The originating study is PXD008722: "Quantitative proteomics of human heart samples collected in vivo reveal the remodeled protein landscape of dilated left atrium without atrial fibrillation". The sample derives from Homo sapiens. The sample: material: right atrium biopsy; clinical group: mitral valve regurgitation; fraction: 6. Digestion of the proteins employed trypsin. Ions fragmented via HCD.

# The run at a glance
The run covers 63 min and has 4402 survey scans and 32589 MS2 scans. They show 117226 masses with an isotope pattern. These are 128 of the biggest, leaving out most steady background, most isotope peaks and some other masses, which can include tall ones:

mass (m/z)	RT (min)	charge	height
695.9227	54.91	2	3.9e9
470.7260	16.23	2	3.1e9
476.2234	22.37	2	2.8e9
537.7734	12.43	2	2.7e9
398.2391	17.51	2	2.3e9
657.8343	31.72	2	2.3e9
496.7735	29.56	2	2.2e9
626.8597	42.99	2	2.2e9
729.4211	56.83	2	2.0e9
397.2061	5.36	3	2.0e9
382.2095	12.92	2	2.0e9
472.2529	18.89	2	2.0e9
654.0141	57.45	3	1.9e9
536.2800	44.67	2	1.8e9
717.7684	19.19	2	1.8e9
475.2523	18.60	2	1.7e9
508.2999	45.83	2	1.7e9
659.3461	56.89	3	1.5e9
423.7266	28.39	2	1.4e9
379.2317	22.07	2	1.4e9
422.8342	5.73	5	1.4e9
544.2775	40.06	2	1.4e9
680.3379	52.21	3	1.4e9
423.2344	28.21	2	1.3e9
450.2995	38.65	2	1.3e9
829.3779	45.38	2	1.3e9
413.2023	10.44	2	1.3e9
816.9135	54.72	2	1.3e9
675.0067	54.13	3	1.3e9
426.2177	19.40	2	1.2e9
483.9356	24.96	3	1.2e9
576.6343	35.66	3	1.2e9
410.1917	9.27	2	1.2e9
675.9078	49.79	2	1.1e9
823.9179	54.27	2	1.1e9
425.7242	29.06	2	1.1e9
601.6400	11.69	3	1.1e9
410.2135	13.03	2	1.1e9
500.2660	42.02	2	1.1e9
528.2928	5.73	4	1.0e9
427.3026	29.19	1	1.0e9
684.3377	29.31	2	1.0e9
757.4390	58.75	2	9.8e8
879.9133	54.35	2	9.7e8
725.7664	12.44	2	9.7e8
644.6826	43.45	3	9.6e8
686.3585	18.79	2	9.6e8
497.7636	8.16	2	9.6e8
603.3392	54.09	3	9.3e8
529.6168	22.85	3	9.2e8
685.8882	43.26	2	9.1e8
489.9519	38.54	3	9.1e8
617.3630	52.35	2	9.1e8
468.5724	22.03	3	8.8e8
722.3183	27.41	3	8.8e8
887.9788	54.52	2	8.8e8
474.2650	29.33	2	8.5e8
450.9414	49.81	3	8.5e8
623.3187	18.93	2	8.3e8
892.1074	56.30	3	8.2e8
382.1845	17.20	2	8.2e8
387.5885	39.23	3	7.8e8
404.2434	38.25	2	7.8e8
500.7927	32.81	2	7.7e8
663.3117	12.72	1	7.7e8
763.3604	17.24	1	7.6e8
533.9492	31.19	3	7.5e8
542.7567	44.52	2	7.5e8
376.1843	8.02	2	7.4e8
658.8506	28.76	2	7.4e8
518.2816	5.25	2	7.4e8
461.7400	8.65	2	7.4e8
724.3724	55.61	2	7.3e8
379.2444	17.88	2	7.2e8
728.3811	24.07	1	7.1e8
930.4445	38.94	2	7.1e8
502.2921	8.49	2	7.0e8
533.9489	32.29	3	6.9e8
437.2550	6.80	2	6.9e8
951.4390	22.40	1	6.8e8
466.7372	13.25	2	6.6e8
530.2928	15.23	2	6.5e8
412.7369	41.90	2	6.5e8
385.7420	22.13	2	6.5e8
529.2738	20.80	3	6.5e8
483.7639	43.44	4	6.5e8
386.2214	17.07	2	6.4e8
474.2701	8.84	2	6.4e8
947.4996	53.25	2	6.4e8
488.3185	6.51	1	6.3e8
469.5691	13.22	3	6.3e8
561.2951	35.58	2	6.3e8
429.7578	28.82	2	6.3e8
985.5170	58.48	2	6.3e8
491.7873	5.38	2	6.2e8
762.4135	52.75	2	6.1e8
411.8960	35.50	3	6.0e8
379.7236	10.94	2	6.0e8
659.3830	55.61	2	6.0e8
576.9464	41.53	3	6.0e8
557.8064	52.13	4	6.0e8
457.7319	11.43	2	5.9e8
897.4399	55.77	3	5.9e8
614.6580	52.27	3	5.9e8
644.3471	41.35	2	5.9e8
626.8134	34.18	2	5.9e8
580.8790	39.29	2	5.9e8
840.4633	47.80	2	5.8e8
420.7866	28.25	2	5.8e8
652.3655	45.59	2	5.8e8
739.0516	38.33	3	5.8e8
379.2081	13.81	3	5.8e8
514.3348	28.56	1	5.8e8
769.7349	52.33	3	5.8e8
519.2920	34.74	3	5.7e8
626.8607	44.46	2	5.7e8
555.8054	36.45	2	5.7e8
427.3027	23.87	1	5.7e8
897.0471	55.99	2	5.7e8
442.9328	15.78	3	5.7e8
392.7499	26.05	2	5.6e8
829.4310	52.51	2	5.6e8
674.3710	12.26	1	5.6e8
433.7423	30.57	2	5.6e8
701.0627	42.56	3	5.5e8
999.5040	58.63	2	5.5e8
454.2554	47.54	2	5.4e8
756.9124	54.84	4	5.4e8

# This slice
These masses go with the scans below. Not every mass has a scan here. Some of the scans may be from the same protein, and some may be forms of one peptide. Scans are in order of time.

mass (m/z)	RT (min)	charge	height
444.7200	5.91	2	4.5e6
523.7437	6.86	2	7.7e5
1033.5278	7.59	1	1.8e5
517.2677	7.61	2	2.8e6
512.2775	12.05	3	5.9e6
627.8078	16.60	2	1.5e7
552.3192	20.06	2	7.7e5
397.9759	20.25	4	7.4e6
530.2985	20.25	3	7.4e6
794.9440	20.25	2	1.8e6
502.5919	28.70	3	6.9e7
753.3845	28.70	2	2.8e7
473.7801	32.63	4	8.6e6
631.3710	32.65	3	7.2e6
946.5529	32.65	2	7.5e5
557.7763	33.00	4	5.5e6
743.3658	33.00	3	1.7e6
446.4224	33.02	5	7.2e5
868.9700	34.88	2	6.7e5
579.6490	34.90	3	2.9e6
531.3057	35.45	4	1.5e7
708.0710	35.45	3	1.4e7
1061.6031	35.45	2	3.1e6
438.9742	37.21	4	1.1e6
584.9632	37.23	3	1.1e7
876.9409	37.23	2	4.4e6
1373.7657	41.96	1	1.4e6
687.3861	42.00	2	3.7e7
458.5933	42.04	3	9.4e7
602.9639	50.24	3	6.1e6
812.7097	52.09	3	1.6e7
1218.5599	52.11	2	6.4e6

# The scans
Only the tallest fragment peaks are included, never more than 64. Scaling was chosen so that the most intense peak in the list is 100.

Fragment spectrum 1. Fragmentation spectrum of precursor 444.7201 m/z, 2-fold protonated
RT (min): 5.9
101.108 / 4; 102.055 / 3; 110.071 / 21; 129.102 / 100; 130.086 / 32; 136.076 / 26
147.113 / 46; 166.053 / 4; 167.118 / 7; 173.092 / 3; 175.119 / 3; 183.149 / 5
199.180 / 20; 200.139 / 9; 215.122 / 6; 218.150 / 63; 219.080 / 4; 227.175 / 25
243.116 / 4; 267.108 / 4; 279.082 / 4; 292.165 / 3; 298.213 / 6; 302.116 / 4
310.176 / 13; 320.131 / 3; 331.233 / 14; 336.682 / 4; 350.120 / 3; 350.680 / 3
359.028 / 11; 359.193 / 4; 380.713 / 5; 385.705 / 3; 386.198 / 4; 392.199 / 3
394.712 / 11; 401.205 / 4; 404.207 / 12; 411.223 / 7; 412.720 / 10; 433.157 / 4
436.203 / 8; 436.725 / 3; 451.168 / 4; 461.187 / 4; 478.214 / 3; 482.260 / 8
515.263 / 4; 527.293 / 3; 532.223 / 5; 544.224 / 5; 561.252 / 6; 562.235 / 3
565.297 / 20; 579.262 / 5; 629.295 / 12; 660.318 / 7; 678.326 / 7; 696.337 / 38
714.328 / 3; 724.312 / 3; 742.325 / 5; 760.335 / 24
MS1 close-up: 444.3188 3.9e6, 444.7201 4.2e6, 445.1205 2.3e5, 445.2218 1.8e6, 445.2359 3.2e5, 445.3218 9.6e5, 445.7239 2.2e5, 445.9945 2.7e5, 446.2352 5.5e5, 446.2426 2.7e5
Assignment: KMM(ox)ATYK (99%)
Source protein: Succinate dehydrogenase [ubiquinone] iron-sulfur subunit, mitochondrial (SDHB, P21912)
Marked peaks: 101.108 a1, 129.102 y1-H2O, 130.086 y1-NH3, 136.076 immonium Y, 147.113 y1, 243.116 b2-NH3, 292.165 y2-H2O, 310.176 y2, 350.120 int. MM(ox)A, 411.223 y3, 412.720 parent-CH4SO++, 436.203 parent-NH3++, 451.168 int. MM(ox)AT, 461.187 b4-NH3, 478.214 b4, 482.260 y4, 515.263 b5-CH4SO, 561.252 b5-H2O, 562.235 b5-NH3, 565.297 y5-CH4SO, 579.262 b5, 629.295 y5, 678.326 b6-CH4SO, 696.337 y6-CH4SO, 714.328 a6, 724.312 b6-H2O, 742.325 b6, 760.335 y6

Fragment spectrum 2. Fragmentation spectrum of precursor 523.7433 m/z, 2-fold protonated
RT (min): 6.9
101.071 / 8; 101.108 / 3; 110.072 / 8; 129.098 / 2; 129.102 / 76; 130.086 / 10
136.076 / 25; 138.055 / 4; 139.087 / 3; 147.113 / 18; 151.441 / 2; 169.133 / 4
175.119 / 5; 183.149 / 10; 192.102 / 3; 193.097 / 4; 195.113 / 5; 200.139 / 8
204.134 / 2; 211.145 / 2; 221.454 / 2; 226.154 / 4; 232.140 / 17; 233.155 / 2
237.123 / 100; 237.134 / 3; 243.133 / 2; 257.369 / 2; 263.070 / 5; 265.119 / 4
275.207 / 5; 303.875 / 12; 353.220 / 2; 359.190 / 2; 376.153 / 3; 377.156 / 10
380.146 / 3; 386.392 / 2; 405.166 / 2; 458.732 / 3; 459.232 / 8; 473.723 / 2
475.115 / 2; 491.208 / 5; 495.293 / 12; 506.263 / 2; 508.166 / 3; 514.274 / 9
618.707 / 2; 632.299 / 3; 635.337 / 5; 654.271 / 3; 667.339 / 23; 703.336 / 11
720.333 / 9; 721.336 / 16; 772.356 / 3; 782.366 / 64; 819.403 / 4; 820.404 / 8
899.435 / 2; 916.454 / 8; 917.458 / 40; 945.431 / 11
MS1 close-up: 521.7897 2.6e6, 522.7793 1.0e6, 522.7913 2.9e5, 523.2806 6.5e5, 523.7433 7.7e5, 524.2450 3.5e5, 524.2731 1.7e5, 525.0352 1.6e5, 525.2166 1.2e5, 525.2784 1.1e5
Assignment: TYDGDGYKK (99%)
Source protein: Diphosphoinositol polyphosphate phosphohydrolase 1 (NUDT3, O95989)
Marked peaks: 101.108 immonium K, 129.102 y1-H2O, 130.086 y1-NH3, 136.076 immonium Y, 147.113 y1, 237.123 a2, 265.119 b2, 275.207 y2, 380.146 b3, 495.293 y4, 667.339 y6, 782.366 y7, 945.431 y8

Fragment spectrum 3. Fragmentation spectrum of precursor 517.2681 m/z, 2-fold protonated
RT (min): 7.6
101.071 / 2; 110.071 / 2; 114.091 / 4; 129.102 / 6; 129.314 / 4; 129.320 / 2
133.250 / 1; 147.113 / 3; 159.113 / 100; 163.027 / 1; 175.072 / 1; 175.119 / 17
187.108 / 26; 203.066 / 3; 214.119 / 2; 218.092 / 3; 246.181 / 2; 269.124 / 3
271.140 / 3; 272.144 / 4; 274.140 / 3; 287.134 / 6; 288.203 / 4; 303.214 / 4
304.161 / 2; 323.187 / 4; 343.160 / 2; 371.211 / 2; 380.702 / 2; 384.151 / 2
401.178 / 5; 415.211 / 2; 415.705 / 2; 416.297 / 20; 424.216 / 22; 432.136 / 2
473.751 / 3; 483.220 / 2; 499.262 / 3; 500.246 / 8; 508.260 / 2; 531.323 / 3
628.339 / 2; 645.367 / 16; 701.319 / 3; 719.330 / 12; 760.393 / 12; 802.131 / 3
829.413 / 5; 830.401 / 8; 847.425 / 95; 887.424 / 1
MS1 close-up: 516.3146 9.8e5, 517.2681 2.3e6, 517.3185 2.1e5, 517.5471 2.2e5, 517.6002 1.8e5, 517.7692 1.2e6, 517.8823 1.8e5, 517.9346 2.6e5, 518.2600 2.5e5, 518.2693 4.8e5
Assignment: SVSDNDIRK (99%)
Source protein: Transitional endoplasmic reticulum ATPase (VCP, P55072)
Marked peaks: 129.102 y1-H2O, 147.113 y1, 159.113 a2, 175.072 int. SD-CO, 187.108 b2, 203.066 int. SD, 274.140 b3, 303.214 y2, 323.187 y5++, 343.160 int. NDI, 380.702 y6++, 415.211 y7-H2O++, 415.705 y7-NH3++, 416.297 y3, 424.216 y7++, 432.136 int. SDND, 473.751 y8++, 499.262 int. NDIR, 508.260 parent-H2O++, 531.323 y4, 628.339 y5-NH3, 645.367 y5, 760.393 y6, 829.413 y7-H2O, 830.401 y7-NH3, 847.425 y7, 887.424 b8

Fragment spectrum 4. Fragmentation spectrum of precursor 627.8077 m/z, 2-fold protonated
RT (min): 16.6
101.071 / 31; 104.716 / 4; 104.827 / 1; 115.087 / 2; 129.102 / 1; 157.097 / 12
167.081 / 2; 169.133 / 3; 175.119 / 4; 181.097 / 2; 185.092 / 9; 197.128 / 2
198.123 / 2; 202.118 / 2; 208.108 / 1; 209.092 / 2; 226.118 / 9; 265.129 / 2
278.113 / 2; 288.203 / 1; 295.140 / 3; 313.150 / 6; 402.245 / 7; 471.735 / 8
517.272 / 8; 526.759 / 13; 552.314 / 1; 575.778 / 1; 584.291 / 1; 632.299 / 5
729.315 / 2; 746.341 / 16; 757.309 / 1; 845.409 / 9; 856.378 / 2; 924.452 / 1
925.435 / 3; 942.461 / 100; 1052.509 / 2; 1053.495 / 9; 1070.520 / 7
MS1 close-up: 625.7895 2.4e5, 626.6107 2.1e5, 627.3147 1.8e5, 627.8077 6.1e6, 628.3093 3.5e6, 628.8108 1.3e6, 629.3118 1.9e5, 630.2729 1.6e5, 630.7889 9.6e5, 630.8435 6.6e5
Assignment: SPQPVNDDNIR (99%)
Source protein: Myopalladin (MYPN, Q86TC9)
Marked peaks: 101.071 immonium Q, 157.097 a2, 167.081 b2-H2O, 169.133 int. PV-CO, 175.119 y1, 185.092 b2, 197.128 int. PV, 198.123 int. PQ-CO, 226.118 int. PQ, 288.203 y2, 295.140 b3-H2O, 313.150 b3, 402.245 y3, 471.735 y8++, 517.272 y4, 526.759 y9-H2O++, 575.778 y10-NH3++, 584.291 y10++, 632.299 y5, 729.315 y6-NH3, 746.341 y6, 845.409 y7, 924.452 y8-H2O, 925.435 y8-NH3, 942.461 y8, 1052.509 y9-H2O, 1053.495 y9-NH3, 1070.520 y9

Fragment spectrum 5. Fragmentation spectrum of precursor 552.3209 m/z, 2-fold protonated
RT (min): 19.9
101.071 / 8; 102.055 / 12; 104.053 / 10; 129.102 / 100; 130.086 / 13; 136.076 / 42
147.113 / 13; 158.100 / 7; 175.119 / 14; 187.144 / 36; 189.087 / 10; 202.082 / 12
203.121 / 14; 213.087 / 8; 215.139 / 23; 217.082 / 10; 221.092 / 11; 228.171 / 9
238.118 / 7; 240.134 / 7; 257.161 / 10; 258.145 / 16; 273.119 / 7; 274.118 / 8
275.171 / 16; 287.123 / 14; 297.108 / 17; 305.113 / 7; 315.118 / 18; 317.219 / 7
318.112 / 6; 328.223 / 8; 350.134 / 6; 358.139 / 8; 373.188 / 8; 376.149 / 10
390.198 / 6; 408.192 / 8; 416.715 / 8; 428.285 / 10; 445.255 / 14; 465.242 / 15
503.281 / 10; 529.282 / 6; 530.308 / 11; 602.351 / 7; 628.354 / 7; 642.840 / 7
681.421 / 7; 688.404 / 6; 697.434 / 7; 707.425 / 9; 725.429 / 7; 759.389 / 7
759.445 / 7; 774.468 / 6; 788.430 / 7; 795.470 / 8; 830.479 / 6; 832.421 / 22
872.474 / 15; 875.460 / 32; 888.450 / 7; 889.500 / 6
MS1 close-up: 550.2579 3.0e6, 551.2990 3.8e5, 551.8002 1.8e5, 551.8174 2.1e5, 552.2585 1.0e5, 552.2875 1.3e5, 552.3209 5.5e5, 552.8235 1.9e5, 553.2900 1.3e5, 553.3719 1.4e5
Assignment: VKSWVIDQK via the M+1 peak (90%); else TILMVTNRR (10%)
Marked peaks (first sequence): 101.071 immonium Q, 129.102 y1-H2O, 130.086 y1-NH3, 147.113 y1, 228.171 b2, 257.161 y2-H2O, 258.145 y2-NH3, 275.171 y2, 390.198 y3, 503.281 y4, 602.351 y5, 788.430 y6, 875.460 y7

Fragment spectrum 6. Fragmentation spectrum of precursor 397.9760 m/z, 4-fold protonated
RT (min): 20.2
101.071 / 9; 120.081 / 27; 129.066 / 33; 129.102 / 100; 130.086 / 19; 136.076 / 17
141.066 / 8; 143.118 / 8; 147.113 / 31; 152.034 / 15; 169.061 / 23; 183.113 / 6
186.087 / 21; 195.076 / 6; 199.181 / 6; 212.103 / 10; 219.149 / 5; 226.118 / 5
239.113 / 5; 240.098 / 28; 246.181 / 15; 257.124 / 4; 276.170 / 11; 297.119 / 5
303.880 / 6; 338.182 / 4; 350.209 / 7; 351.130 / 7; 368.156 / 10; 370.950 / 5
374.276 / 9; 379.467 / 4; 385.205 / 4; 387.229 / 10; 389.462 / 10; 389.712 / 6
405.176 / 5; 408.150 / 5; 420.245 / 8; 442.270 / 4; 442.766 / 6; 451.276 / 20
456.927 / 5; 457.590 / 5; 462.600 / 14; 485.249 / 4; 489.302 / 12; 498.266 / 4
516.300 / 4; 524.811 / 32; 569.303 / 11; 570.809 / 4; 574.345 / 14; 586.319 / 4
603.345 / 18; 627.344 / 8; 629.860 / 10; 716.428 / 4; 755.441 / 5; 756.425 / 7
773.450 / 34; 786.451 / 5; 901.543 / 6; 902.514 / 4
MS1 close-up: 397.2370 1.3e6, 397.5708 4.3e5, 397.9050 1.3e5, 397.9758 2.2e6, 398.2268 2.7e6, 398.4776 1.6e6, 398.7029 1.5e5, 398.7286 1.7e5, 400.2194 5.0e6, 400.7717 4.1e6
Assignment: GQQQVFKGLNDKVK (99%)
Source protein: Trifunctional enzyme subunit alpha, mitochondrial (HADHA, P40939)
Marked peaks: 101.071 immonium Q, 120.081 immonium F, 129.102 y1-H2O, 130.086 y1-NH3, 147.113 y1, 169.061 b2-NH3, 186.087 b2, 246.181 y2, 257.124 int. QQ, 276.170 int. FK, 297.119 b3-NH3, 350.209 y9+++, 374.276 y3, 387.229 y7++, 442.270 y8-H2O++, 442.766 y8-NH3++, 451.276 y8++, 489.302 y4, 516.300 y9-NH3++, 524.811 y9++, 574.345 y10++, 586.319 y5-NH3, 603.345 y5, 629.860 y11-NH3++, 716.428 y6, 755.441 y7-H2O, 756.425 y7-NH3, 773.450 y7, 901.543 y8

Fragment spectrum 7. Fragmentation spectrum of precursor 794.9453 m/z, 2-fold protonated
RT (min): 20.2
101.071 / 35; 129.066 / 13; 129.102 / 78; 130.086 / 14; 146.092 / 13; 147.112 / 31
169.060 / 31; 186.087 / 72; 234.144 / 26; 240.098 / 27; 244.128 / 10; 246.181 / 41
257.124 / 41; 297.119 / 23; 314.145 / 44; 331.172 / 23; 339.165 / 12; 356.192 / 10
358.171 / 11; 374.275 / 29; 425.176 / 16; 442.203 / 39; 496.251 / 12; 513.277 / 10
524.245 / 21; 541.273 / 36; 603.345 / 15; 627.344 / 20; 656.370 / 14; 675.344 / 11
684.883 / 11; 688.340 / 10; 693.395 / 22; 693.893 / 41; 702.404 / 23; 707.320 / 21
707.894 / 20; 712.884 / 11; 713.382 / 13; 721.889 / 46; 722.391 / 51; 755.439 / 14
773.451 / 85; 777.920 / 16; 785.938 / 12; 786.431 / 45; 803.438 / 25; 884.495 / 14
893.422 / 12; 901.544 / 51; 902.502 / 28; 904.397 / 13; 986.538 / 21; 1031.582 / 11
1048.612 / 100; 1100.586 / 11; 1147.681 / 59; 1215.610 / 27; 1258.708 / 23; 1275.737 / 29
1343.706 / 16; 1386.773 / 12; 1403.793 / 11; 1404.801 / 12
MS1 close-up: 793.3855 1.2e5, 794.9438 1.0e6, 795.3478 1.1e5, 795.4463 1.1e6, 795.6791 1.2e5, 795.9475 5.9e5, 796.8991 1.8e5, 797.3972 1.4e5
Same neutral mass as scan 6, in a different charge state and at about the same time. Shared peaks include that scan's b2, y1, y2, y3, y5, y7 and y8.
Assignment: GQQQVFKGLNDKVK (99%)
Source protein: Trifunctional enzyme subunit alpha, mitochondrial (HADHA, P40939)
Marked peaks: 101.071 immonium Q, 129.102 y1-H2O, 130.086 y1-NH3, 147.112 y1, 169.060 b2-NH3, 186.087 b2, 244.128 int. DK, 246.181 y2, 257.124 int. QQ, 297.119 b3-NH3, 314.145 b3, 356.192 int. QQV, 358.171 int. NDK, 374.275 y3, 425.176 b4-NH3, 442.203 b4, 513.277 a5, 524.245 b5-NH3, 541.273 b5, 603.345 y5, 688.340 b6, 693.395 y12-H2O++, 693.893 y12-NH3++, 702.404 y12++, 712.884 b13-H2O++, 713.382 b13-NH3++, 721.889 b13++, 722.391 b13++ M+1, 755.439 y7-H2O, 773.451 y7, 785.938 parent-H2O++, 786.431 parent-NH3++, 901.544 y8, 986.538 b9, 1031.582 y9-NH3, 1048.612 y9, 1100.586 b10, 1147.681 y10, 1215.610 b11, 1258.708 y11-NH3, 1275.737 y11, 1343.706 b12, 1386.773 y12-NH3, 1403.793 y12, 1404.801 y12 M+1

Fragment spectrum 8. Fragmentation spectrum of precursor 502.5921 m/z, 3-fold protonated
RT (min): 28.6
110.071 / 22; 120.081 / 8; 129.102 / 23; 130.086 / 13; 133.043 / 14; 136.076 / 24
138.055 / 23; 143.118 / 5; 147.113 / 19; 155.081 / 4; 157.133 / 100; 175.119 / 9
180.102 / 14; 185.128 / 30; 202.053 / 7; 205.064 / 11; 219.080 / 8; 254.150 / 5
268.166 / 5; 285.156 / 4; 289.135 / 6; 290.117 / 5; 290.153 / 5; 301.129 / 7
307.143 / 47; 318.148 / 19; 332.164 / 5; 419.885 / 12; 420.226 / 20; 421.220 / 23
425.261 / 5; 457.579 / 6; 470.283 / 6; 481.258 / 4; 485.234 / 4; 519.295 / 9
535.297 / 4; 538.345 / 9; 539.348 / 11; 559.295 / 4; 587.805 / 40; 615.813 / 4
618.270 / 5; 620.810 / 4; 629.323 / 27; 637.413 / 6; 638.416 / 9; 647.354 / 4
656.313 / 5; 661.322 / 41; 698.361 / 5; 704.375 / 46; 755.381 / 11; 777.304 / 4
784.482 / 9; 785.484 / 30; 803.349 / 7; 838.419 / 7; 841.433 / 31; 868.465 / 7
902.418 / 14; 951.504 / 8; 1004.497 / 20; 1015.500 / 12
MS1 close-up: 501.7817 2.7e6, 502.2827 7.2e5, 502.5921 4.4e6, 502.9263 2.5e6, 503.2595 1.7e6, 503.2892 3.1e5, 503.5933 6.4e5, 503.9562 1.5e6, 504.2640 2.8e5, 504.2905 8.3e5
Assignment: ALM(ox)GLYHGQVLC(cam)K (99%)
Source protein: Trifunctional enzyme subunit alpha, mitochondrial (HADHA, P40939)
Marked peaks: 110.071 immonium H, 129.102 y1-H2O, 130.086 y1-NH3, 133.043 immonium C(cam), 136.076 immonium Y, 147.113 y1, 157.133 a2, 185.128 b2, 205.064 int. M(ox)G, 268.166 b3-CH4SO, 285.156 int. GQV, 289.135 y2-H2O, 290.117 y2-NH3, 301.129 int. YH, 307.143 y2, 318.148 int. LM(ox)G, 332.164 b3, 420.226 y3, 421.220 y7++, 481.258 parent-CH4SO+++, 485.234 b9-H2O++, 519.295 y4, 559.295 y9++, 587.805 y10++, 629.323 y11-CH4SO++, 647.354 y5, 661.322 y11++, 704.375 y6, 841.433 y7, 1004.497 y8

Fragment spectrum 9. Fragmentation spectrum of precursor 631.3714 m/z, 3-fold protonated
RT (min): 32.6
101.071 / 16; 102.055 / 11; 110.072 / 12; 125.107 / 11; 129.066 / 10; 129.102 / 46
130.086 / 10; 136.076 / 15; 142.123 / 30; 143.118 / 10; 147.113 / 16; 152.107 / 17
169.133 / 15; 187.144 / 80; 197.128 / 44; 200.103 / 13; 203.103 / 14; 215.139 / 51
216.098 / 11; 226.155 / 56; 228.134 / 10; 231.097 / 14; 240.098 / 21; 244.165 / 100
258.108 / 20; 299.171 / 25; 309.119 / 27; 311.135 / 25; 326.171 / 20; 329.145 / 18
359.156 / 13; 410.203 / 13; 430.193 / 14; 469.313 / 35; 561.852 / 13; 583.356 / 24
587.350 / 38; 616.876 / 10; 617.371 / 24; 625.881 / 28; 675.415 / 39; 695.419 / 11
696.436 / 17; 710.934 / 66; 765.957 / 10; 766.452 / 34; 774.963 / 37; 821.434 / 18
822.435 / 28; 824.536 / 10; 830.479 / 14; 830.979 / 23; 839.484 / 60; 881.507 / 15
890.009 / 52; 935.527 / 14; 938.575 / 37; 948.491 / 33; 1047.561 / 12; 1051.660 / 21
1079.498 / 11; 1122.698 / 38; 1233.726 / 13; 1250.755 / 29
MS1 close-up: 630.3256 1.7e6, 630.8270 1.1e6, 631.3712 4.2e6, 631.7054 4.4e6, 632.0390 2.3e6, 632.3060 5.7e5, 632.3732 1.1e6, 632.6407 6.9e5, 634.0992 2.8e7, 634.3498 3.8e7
Assignment: LTEQAVQAINKLNPKPK (99%)
Source protein: Serine/threonine-protein phosphatase CPPED1 (CPPED1, Q9BRF8)
Marked peaks: 101.071 immonium Q, 102.055 immonium E, 129.102 y1-H2O, 130.086 y1-NH3, 147.113 y1, 187.144 a2, 197.128 b2-H2O, 200.103 int. QA, 203.103 int. TE-CO, 215.139 b2, 226.155 y2-H2O, 228.134 int. VQ, 231.097 int. TE, 240.098 int. EQ-H2O, 244.165 y2, 258.108 int. EQ, 299.171 int. QAV, 311.135 int. EQA-H2O, 326.171 b3-H2O, 329.145 int. EQA, 359.156 int. TEQ, 430.193 int. TEQA, 469.313 y4, 561.852 y10++, 583.356 y5, 617.371 y11-NH3++, 625.881 y11++, 675.415 y12++, 696.436 y6, 710.934 y13++, 766.452 y14-NH3++, 774.963 y14++, 824.536 y7, 830.479 y15-H2O++, 830.979 y15-NH3++, 839.484 y15++, 890.009 y16++, 938.575 y8, 1051.660 y9, 1122.698 y10, 1233.726 y11-NH3, 1250.755 y11

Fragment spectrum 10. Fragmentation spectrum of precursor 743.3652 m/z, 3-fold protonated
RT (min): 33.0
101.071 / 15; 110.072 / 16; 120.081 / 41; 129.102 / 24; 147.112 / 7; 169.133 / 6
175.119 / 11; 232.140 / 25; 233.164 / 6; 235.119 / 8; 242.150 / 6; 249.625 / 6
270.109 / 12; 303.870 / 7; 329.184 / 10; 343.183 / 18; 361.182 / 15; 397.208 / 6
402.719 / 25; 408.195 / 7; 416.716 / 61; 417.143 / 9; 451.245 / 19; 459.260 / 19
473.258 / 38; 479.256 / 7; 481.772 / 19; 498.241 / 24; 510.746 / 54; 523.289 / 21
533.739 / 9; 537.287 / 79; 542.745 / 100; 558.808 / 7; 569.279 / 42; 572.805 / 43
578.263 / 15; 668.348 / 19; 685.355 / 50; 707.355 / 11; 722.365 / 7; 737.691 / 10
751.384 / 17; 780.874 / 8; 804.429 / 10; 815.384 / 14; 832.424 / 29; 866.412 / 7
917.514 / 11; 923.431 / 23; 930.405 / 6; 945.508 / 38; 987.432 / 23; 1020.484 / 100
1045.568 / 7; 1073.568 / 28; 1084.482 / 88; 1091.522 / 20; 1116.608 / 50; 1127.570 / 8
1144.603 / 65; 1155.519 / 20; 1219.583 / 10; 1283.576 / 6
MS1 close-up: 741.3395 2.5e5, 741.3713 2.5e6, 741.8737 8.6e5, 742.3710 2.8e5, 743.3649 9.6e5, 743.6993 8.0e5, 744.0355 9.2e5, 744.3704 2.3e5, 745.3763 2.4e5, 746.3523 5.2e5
Assignment: FFRPHFLQAPGDM(ox)VAHEGR (99%)
Source protein: Myopalladin (MYPN, Q86TC9)
Marked peaks: 101.071 immonium Q, 110.072 immonium H, 120.081 immonium F, 175.119 y1, 232.140 y2, 235.119 int. PH, 242.150 int. LQ, 249.625 y4++, 270.109 int. PGD, 343.183 b5++, 361.182 y3, 408.195 y7++, 416.716 b6++, 417.143 int. PGDM(ox), 451.245 b3, 473.258 b7++, 498.241 y4, 510.746 y10-CH4SO++, 533.739 y10-H2O++, 537.287 b8++, 542.745 y10++, 569.279 y5, 572.805 b9++, 578.263 y11++, 668.348 y6, 685.355 b5, 707.355 b12++, 737.691 parent-NH3+++, 751.384 y7-CH4SO, 780.874 b13++, 804.429 a6, 815.384 y7, 832.424 b6, 866.412 y8-CH4SO, 917.514 a7, 923.431 y9-CH4SO, 930.405 y8, 945.508 b7, 987.432 y9, 1020.484 y10-CH4SO, 1045.568 a8, 1073.568 b8, 1084.482 y10, 1091.522 y11-CH4SO, 1116.608 a9, 1127.570 b9-NH3, 1144.603 b9, 1155.519 y11, 1219.583 y12-CH4SO, 1283.576 y12

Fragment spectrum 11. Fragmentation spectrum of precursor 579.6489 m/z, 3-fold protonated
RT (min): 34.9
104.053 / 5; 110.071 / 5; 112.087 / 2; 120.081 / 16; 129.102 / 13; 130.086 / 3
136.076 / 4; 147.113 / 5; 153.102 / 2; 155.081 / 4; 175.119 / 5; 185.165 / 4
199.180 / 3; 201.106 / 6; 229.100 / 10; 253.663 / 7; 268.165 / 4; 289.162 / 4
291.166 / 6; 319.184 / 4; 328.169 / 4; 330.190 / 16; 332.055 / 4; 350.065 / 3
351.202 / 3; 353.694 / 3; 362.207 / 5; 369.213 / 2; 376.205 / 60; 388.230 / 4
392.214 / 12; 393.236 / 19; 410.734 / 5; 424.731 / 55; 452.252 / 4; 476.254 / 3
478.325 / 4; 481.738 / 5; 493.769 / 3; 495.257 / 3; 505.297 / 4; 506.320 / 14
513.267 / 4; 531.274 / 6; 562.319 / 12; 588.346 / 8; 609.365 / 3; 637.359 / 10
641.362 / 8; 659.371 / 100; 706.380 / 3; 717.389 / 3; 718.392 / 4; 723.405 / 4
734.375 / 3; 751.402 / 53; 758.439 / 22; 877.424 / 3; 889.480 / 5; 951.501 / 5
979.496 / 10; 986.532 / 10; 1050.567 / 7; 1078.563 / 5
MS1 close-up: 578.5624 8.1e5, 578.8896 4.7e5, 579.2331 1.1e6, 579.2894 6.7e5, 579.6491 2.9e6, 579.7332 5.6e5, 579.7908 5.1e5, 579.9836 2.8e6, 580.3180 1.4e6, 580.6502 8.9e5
Assignment: RVHLMNPMVPGLTGSK (99%)
Source protein: Tyrosine--tRNA ligase, cytoplasmic (YARS1, P54577)
Marked peaks: 104.053 immonium M, 110.071 immonium H, 112.087 immonium R-NH3, 120.081 b2-NH3++, 129.102 y1-H2O, 130.086 y1-NH3, 147.113 y1, 155.081 int. PG, 201.106 int. PM-CO, 229.100 int. PM, 253.663 b4++, 268.165 int. PGL, 291.166 y3, 319.184 b5++, 328.169 int. PMV, 330.190 y7++, 369.213 int. PGLT, 376.205 b6++, 392.214 y4, 393.236 b3, 424.731 b7++, 478.325 a4, 481.738 b8-NH3++, 493.769 y10++, 505.297 y5, 506.320 b4, 513.267 int. PGLTGS, 531.274 b9-NH3++, 562.319 y6, 609.365 a5, 637.359 b5, 641.362 y7-H2O, 659.371 y7, 723.405 a6, 734.375 b6-NH3, 751.402 b6, 758.439 y8, 889.480 y9, 951.501 a8, 979.496 b8, 986.532 y10, 1050.567 a9, 1078.563 b9

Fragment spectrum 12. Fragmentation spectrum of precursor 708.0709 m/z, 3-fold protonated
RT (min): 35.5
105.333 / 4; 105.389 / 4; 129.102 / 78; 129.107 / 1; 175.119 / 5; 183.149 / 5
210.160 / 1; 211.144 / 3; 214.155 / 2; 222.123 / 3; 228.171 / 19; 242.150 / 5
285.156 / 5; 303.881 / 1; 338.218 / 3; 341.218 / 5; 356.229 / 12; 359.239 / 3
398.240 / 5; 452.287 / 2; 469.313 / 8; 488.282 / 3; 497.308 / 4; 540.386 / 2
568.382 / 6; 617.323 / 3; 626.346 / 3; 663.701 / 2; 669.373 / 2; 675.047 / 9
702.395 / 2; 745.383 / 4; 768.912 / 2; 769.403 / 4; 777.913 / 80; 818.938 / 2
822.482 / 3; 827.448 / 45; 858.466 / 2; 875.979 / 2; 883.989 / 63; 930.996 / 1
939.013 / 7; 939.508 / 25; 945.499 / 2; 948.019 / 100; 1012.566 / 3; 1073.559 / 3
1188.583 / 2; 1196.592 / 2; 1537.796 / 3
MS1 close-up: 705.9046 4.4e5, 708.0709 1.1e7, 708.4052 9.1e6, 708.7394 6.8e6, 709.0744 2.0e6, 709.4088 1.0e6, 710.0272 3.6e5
Assignment: VKQLVPIRDQSLQEELAR (99%)
Source protein: Alpha-actinin-2 (ACTN2, P35609)
Marked peaks: 175.119 y1, 210.160 b2-H2O, 211.144 b2-NH3, 214.155 int. QL-CO, 228.171 b2, 242.150 int. QL, 338.218 b3-H2O, 341.218 int. QLV, 356.229 b3, 359.239 y3, 452.287 b4-NH3, 469.313 b4, 488.282 y4, 540.386 a5, 568.382 b5, 617.323 y5, 675.047 y17+++, 702.395 parent-NH3+++, 745.383 y6, 768.912 y13-H2O++, 769.403 y13-NH3++, 777.913 y13++, 818.938 y14-NH3++, 827.448 y14++, 858.466 y7, 883.989 y15++, 939.508 y16-NH3++, 945.499 y8, 948.019 y16++, 1073.559 y9, 1188.583 y10, 1537.796 y13-NH3

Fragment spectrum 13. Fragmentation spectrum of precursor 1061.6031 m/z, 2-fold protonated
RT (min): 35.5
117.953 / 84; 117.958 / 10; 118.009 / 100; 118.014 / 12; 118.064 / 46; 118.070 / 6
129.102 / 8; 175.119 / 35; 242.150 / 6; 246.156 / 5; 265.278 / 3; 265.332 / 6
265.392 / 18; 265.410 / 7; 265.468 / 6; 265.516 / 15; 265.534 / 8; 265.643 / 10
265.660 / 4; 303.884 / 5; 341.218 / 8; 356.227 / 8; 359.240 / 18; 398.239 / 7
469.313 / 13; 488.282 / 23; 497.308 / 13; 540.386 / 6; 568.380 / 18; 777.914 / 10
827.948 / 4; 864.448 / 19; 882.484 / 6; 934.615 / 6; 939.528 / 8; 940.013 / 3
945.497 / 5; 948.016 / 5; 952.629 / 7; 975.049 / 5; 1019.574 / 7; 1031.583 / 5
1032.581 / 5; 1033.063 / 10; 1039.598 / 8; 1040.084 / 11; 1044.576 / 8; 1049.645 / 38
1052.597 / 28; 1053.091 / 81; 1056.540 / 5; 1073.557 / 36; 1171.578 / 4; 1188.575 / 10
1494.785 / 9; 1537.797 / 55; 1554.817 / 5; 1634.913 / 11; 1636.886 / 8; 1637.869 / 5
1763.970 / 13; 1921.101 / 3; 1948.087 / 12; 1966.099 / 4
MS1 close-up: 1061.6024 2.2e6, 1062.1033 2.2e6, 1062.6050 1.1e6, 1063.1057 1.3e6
The same neutral mass as scan 12, in a different charge state and at about the same time. Shared peaks include that scan's y1, y3, y4, y8, y9, y10, y13++ and y16++.
Assignment: VKQLVPIRDQSLQEELAR (99%)
Source protein: Alpha-actinin-2 (ACTN2, P35609)
Marked peaks: 175.119 y1, 242.150 int. QL, 246.156 y2, 341.218 int. QLV, 356.227 b3, 359.240 y3, 469.313 b4, 488.282 y4, 540.386 a5, 568.380 b5, 777.914 y13++, 882.484 b15++, 934.615 b8, 945.497 y8, 948.016 y16++, 1049.645 b9, 1052.597 parent-H2O++, 1053.091 parent-NH3++, 1056.540 y9-NH3, 1073.557 y9, 1188.575 y10, 1537.797 y13-NH3, 1554.817 y13, 1634.913 b14, 1763.970 b15, 1948.087 b17

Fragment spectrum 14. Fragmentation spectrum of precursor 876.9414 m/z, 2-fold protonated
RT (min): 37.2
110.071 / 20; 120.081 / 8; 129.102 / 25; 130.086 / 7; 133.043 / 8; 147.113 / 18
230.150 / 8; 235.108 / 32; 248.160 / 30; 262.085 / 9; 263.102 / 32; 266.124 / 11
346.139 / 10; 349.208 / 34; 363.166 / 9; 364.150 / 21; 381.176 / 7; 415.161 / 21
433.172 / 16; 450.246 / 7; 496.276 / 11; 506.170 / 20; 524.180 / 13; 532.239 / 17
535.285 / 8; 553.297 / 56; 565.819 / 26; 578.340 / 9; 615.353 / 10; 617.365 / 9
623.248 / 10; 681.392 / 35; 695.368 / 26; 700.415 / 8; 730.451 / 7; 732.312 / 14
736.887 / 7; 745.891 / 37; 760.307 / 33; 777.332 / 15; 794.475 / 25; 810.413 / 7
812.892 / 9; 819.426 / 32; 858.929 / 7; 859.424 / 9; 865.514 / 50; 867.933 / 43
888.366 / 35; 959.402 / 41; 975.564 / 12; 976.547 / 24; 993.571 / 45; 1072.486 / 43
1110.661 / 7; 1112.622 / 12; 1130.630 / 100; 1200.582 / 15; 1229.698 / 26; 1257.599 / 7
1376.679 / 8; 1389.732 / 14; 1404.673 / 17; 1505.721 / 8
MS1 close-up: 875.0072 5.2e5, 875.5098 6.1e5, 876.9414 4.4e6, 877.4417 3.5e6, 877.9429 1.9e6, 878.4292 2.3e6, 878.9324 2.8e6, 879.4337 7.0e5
Assignment: DFTC(cam)VHQALKGFTTK (99%)
Source protein: Plasma protease C1 inhibitor (SERPING1, P05155)
Marked peaks: 110.071 immonium H, 120.081 immonium F, 129.102 y1-H2O, 130.086 y1-NH3, 133.043 immonium C(cam), 147.113 y1, 230.150 y2-H2O, 235.108 a2, 248.160 y2, 262.085 int. TC(cam), 263.102 b2, 266.124 int. HQ, 346.139 b3-H2O, 349.208 y3, 364.150 b3, 450.246 int. HQAL, 496.276 y4, 506.170 b4-H2O, 524.180 b4, 535.285 y5-H2O, 553.297 y5, 565.819 y10++, 615.353 y11++, 623.248 b5, 681.392 y6, 695.368 y12++, 732.312 a6, 736.887 y13-H2O++, 745.891 y13++, 760.307 b6, 794.475 y7, 810.413 y14-H2O++, 819.426 y14++, 865.514 y8, 867.933 parent-H2O++, 888.366 b7, 959.402 b8, 975.564 y9-H2O, 976.547 y9-NH3, 993.571 y9, 1072.486 b9, 1112.622 y10-H2O, 1130.630 y10, 1200.582 b10, 1229.698 y11, 1257.599 b11, 1376.679 a12, 1389.732 y12, 1404.673 b12, 1505.721 b13

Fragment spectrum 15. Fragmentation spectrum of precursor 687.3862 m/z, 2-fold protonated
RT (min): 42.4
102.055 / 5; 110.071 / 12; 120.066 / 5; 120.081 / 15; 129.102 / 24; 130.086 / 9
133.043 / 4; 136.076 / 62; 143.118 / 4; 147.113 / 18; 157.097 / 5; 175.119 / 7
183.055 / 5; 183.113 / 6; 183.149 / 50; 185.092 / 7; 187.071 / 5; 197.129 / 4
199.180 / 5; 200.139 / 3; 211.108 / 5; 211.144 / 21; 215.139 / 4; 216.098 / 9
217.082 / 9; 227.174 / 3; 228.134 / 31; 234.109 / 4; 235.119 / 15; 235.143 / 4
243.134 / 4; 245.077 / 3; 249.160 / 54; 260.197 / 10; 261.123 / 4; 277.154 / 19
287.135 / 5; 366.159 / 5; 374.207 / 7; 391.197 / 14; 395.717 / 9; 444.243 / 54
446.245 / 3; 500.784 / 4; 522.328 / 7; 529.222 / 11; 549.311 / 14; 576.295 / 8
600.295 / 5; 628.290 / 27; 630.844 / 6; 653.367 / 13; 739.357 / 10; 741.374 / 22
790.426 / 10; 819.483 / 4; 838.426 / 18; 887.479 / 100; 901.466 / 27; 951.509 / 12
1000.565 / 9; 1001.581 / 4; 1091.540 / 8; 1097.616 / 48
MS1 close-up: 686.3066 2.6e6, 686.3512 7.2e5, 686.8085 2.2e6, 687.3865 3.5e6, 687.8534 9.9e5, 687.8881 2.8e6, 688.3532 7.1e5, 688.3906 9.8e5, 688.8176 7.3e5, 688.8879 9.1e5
Assignment: IYPLPHMYVIK (99%)
Source protein: Succinate dehydrogenase [ubiquinone] iron-sulfur subunit, mitochondrial (SDHB, P21912)
Marked peaks: 110.071 immonium H, 129.102 y1-H2O, 130.086 y1-NH3, 136.076 immonium Y, 147.113 y1, 183.149 int. PL-CO, 211.144 int. PL, 235.119 int. PH, 249.160 a2, 260.197 y2, 261.123 int. YP, 277.154 b2, 366.159 int. PHM, 374.207 b3, 395.717 y6++, 444.243 y7++, 500.784 y8++, 522.328 y4, 529.222 int. PHMY, 549.311 y9++, 576.295 int. PLPHM, 628.290 int. PHMYV, 630.844 y10++, 653.367 y5, 739.357 int. PLPHMY, 741.374 int. PHMYVI, 790.426 y6, 887.479 y7, 1000.565 y8, 1097.616 y9

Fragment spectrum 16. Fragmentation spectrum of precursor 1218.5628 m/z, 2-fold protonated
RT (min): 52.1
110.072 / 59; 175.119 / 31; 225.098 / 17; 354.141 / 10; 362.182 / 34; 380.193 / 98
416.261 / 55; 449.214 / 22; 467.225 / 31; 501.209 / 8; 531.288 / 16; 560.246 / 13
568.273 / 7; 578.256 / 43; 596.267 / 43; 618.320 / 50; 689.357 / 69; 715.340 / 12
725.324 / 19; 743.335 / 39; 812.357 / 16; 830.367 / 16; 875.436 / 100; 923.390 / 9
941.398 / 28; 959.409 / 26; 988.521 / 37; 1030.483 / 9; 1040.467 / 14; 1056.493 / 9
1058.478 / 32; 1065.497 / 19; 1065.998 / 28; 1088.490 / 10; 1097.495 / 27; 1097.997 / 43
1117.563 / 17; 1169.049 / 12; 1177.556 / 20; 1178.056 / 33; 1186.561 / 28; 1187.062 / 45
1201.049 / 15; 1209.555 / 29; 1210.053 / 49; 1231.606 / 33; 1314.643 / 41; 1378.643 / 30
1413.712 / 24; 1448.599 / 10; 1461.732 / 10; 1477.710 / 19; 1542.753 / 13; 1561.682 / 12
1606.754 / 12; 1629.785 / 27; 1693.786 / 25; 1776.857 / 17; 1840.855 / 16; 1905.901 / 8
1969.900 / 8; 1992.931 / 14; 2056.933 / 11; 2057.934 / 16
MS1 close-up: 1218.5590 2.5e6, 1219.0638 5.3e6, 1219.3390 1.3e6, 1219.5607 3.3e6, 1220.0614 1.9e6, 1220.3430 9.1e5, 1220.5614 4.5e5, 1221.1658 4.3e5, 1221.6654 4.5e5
Assignment: ELHSEFSEVM(ox)NEIWASDQIR (99%)
Source protein: Trifunctional enzyme subunit alpha, mitochondrial (HADHA, P40939)
Marked peaks: 110.072 immonium H, 175.119 y1, 225.098 int. HS, 354.141 int. HSE, 362.182 b3-H2O, 380.193 b3, 416.261 y3, 449.214 b4-H2O, 467.225 b4, 501.209 int. HSEF, 531.288 y4, 568.273 a5, 578.256 b5-H2O, 596.267 b5, 618.320 y5, 689.357 y6, 715.340 a6, 725.324 b6-H2O, 743.335 b6, 812.357 b7-H2O, 830.367 b7, 875.436 y7, 941.398 b8-H2O, 959.409 b8, 988.521 y8, 1030.483 a9, 1040.467 b9-H2O, 1058.478 b9, 1065.497 y18-CH4SO++, 1065.998 y18-CH4SO++ M+1, 1088.490 y18-H2O++, 1097.495 y18++, 1097.997 y18++ M+1, 1117.563 y9, 1186.561 parent-CH4SO++, 1187.062 parent-CH4SO++ M+1, 1209.555 parent-H2O++, 1210.053 parent-NH3++, 1231.606 y10, 1314.643 y11-CH4SO, 1378.643 y11, 1413.712 y12-CH4SO, 1448.599 b12, 1477.710 y12, 1542.753 y13-CH4SO, 1561.682 b13, 1606.754 y13, 1629.785 y14-CH4SO, 1693.786 y14, 1776.857 y15-CH4SO, 1840.855 y15, 1905.901 y16-CH4SO, 1969.900 y16, 1992.931 y17-CH4SO, 2056.933 y17, 2057.934 y17 M+1

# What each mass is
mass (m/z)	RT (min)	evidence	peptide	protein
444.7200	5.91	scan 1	KMM(ox)ATYK	SDHB
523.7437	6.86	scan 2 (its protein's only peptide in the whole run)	TYDGDGYKK	NUDT3 (rests on one peptide)
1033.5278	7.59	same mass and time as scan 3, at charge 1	SVSDNDIRK	VCP
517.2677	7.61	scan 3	SVSDNDIRK	VCP
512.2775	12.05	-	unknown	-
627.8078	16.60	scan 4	SPQPVNDDNIR	MYPN
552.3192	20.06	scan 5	VKSWVIDQK via the M+1 peak	-
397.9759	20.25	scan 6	GQQQVFKGLNDKVK	HADHA
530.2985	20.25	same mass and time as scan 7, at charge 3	GQQQVFKGLNDKVK	HADHA
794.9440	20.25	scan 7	GQQQVFKGLNDKVK	HADHA
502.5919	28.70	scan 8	ALM(ox)GLYHGQVLC(cam)K	HADHA
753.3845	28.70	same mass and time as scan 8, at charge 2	ALM(ox)GLYHGQVLC(cam)K	HADHA
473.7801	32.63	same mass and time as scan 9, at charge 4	LTEQAVQAINKLNPKPK	CPPED1
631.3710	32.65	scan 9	LTEQAVQAINKLNPKPK	CPPED1
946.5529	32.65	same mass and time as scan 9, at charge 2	LTEQAVQAINKLNPKPK	CPPED1
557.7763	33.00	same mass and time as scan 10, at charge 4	FFRPHFLQAPGDM(ox)VAHEGR	MYPN
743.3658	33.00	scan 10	FFRPHFLQAPGDM(ox)VAHEGR	MYPN
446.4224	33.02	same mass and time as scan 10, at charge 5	FFRPHFLQAPGDM(ox)VAHEGR	MYPN
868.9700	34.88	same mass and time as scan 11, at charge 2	RVHLMNPMVPGLTGSK	YARS1
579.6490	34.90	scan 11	RVHLMNPMVPGLTGSK	YARS1
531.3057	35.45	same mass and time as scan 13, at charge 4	VKQLVPIRDQSLQEELAR	ACTN2
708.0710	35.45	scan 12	VKQLVPIRDQSLQEELAR	ACTN2
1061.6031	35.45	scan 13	VKQLVPIRDQSLQEELAR	ACTN2
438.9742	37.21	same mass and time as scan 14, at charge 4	DFTC(cam)VHQALKGFTTK	SERPING1
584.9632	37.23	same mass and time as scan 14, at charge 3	DFTC(cam)VHQALKGFTTK	SERPING1
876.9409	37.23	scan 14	DFTC(cam)VHQALKGFTTK	SERPING1
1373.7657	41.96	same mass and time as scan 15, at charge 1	IYPLPHMYVIK	SDHB
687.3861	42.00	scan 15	IYPLPHMYVIK	SDHB
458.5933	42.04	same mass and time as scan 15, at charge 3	IYPLPHMYVIK	SDHB
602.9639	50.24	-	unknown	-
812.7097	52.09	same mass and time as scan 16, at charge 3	ELHSEFSEVM(ox)NEIWASDQIR	HADHA
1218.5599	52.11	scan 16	ELHSEFSEVM(ox)NEIWASDQIR	HADHA

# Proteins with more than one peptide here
- Scans 1 and 15: 2 peptides of Succinate dehydrogenase [ubiquinone] iron-sulfur subunit, mitochondrial (SDHB, P21912). These scans cover residues 127-137 and 268-274 of its 280 residues.
- Scans 4 and 10: 2 peptides of Myopalladin (MYPN, Q86TC9). These scans cover residues 867-877 and 1070-1088 of its 1320 residues.
- Scans 6, 7, 8 and 16: 3 peptides of Trifunctional enzyme subunit alpha, mitochondrial (HADHA, P40939). These scans cover residues 67-86, 338-350 and 400-413 of its 763 residues.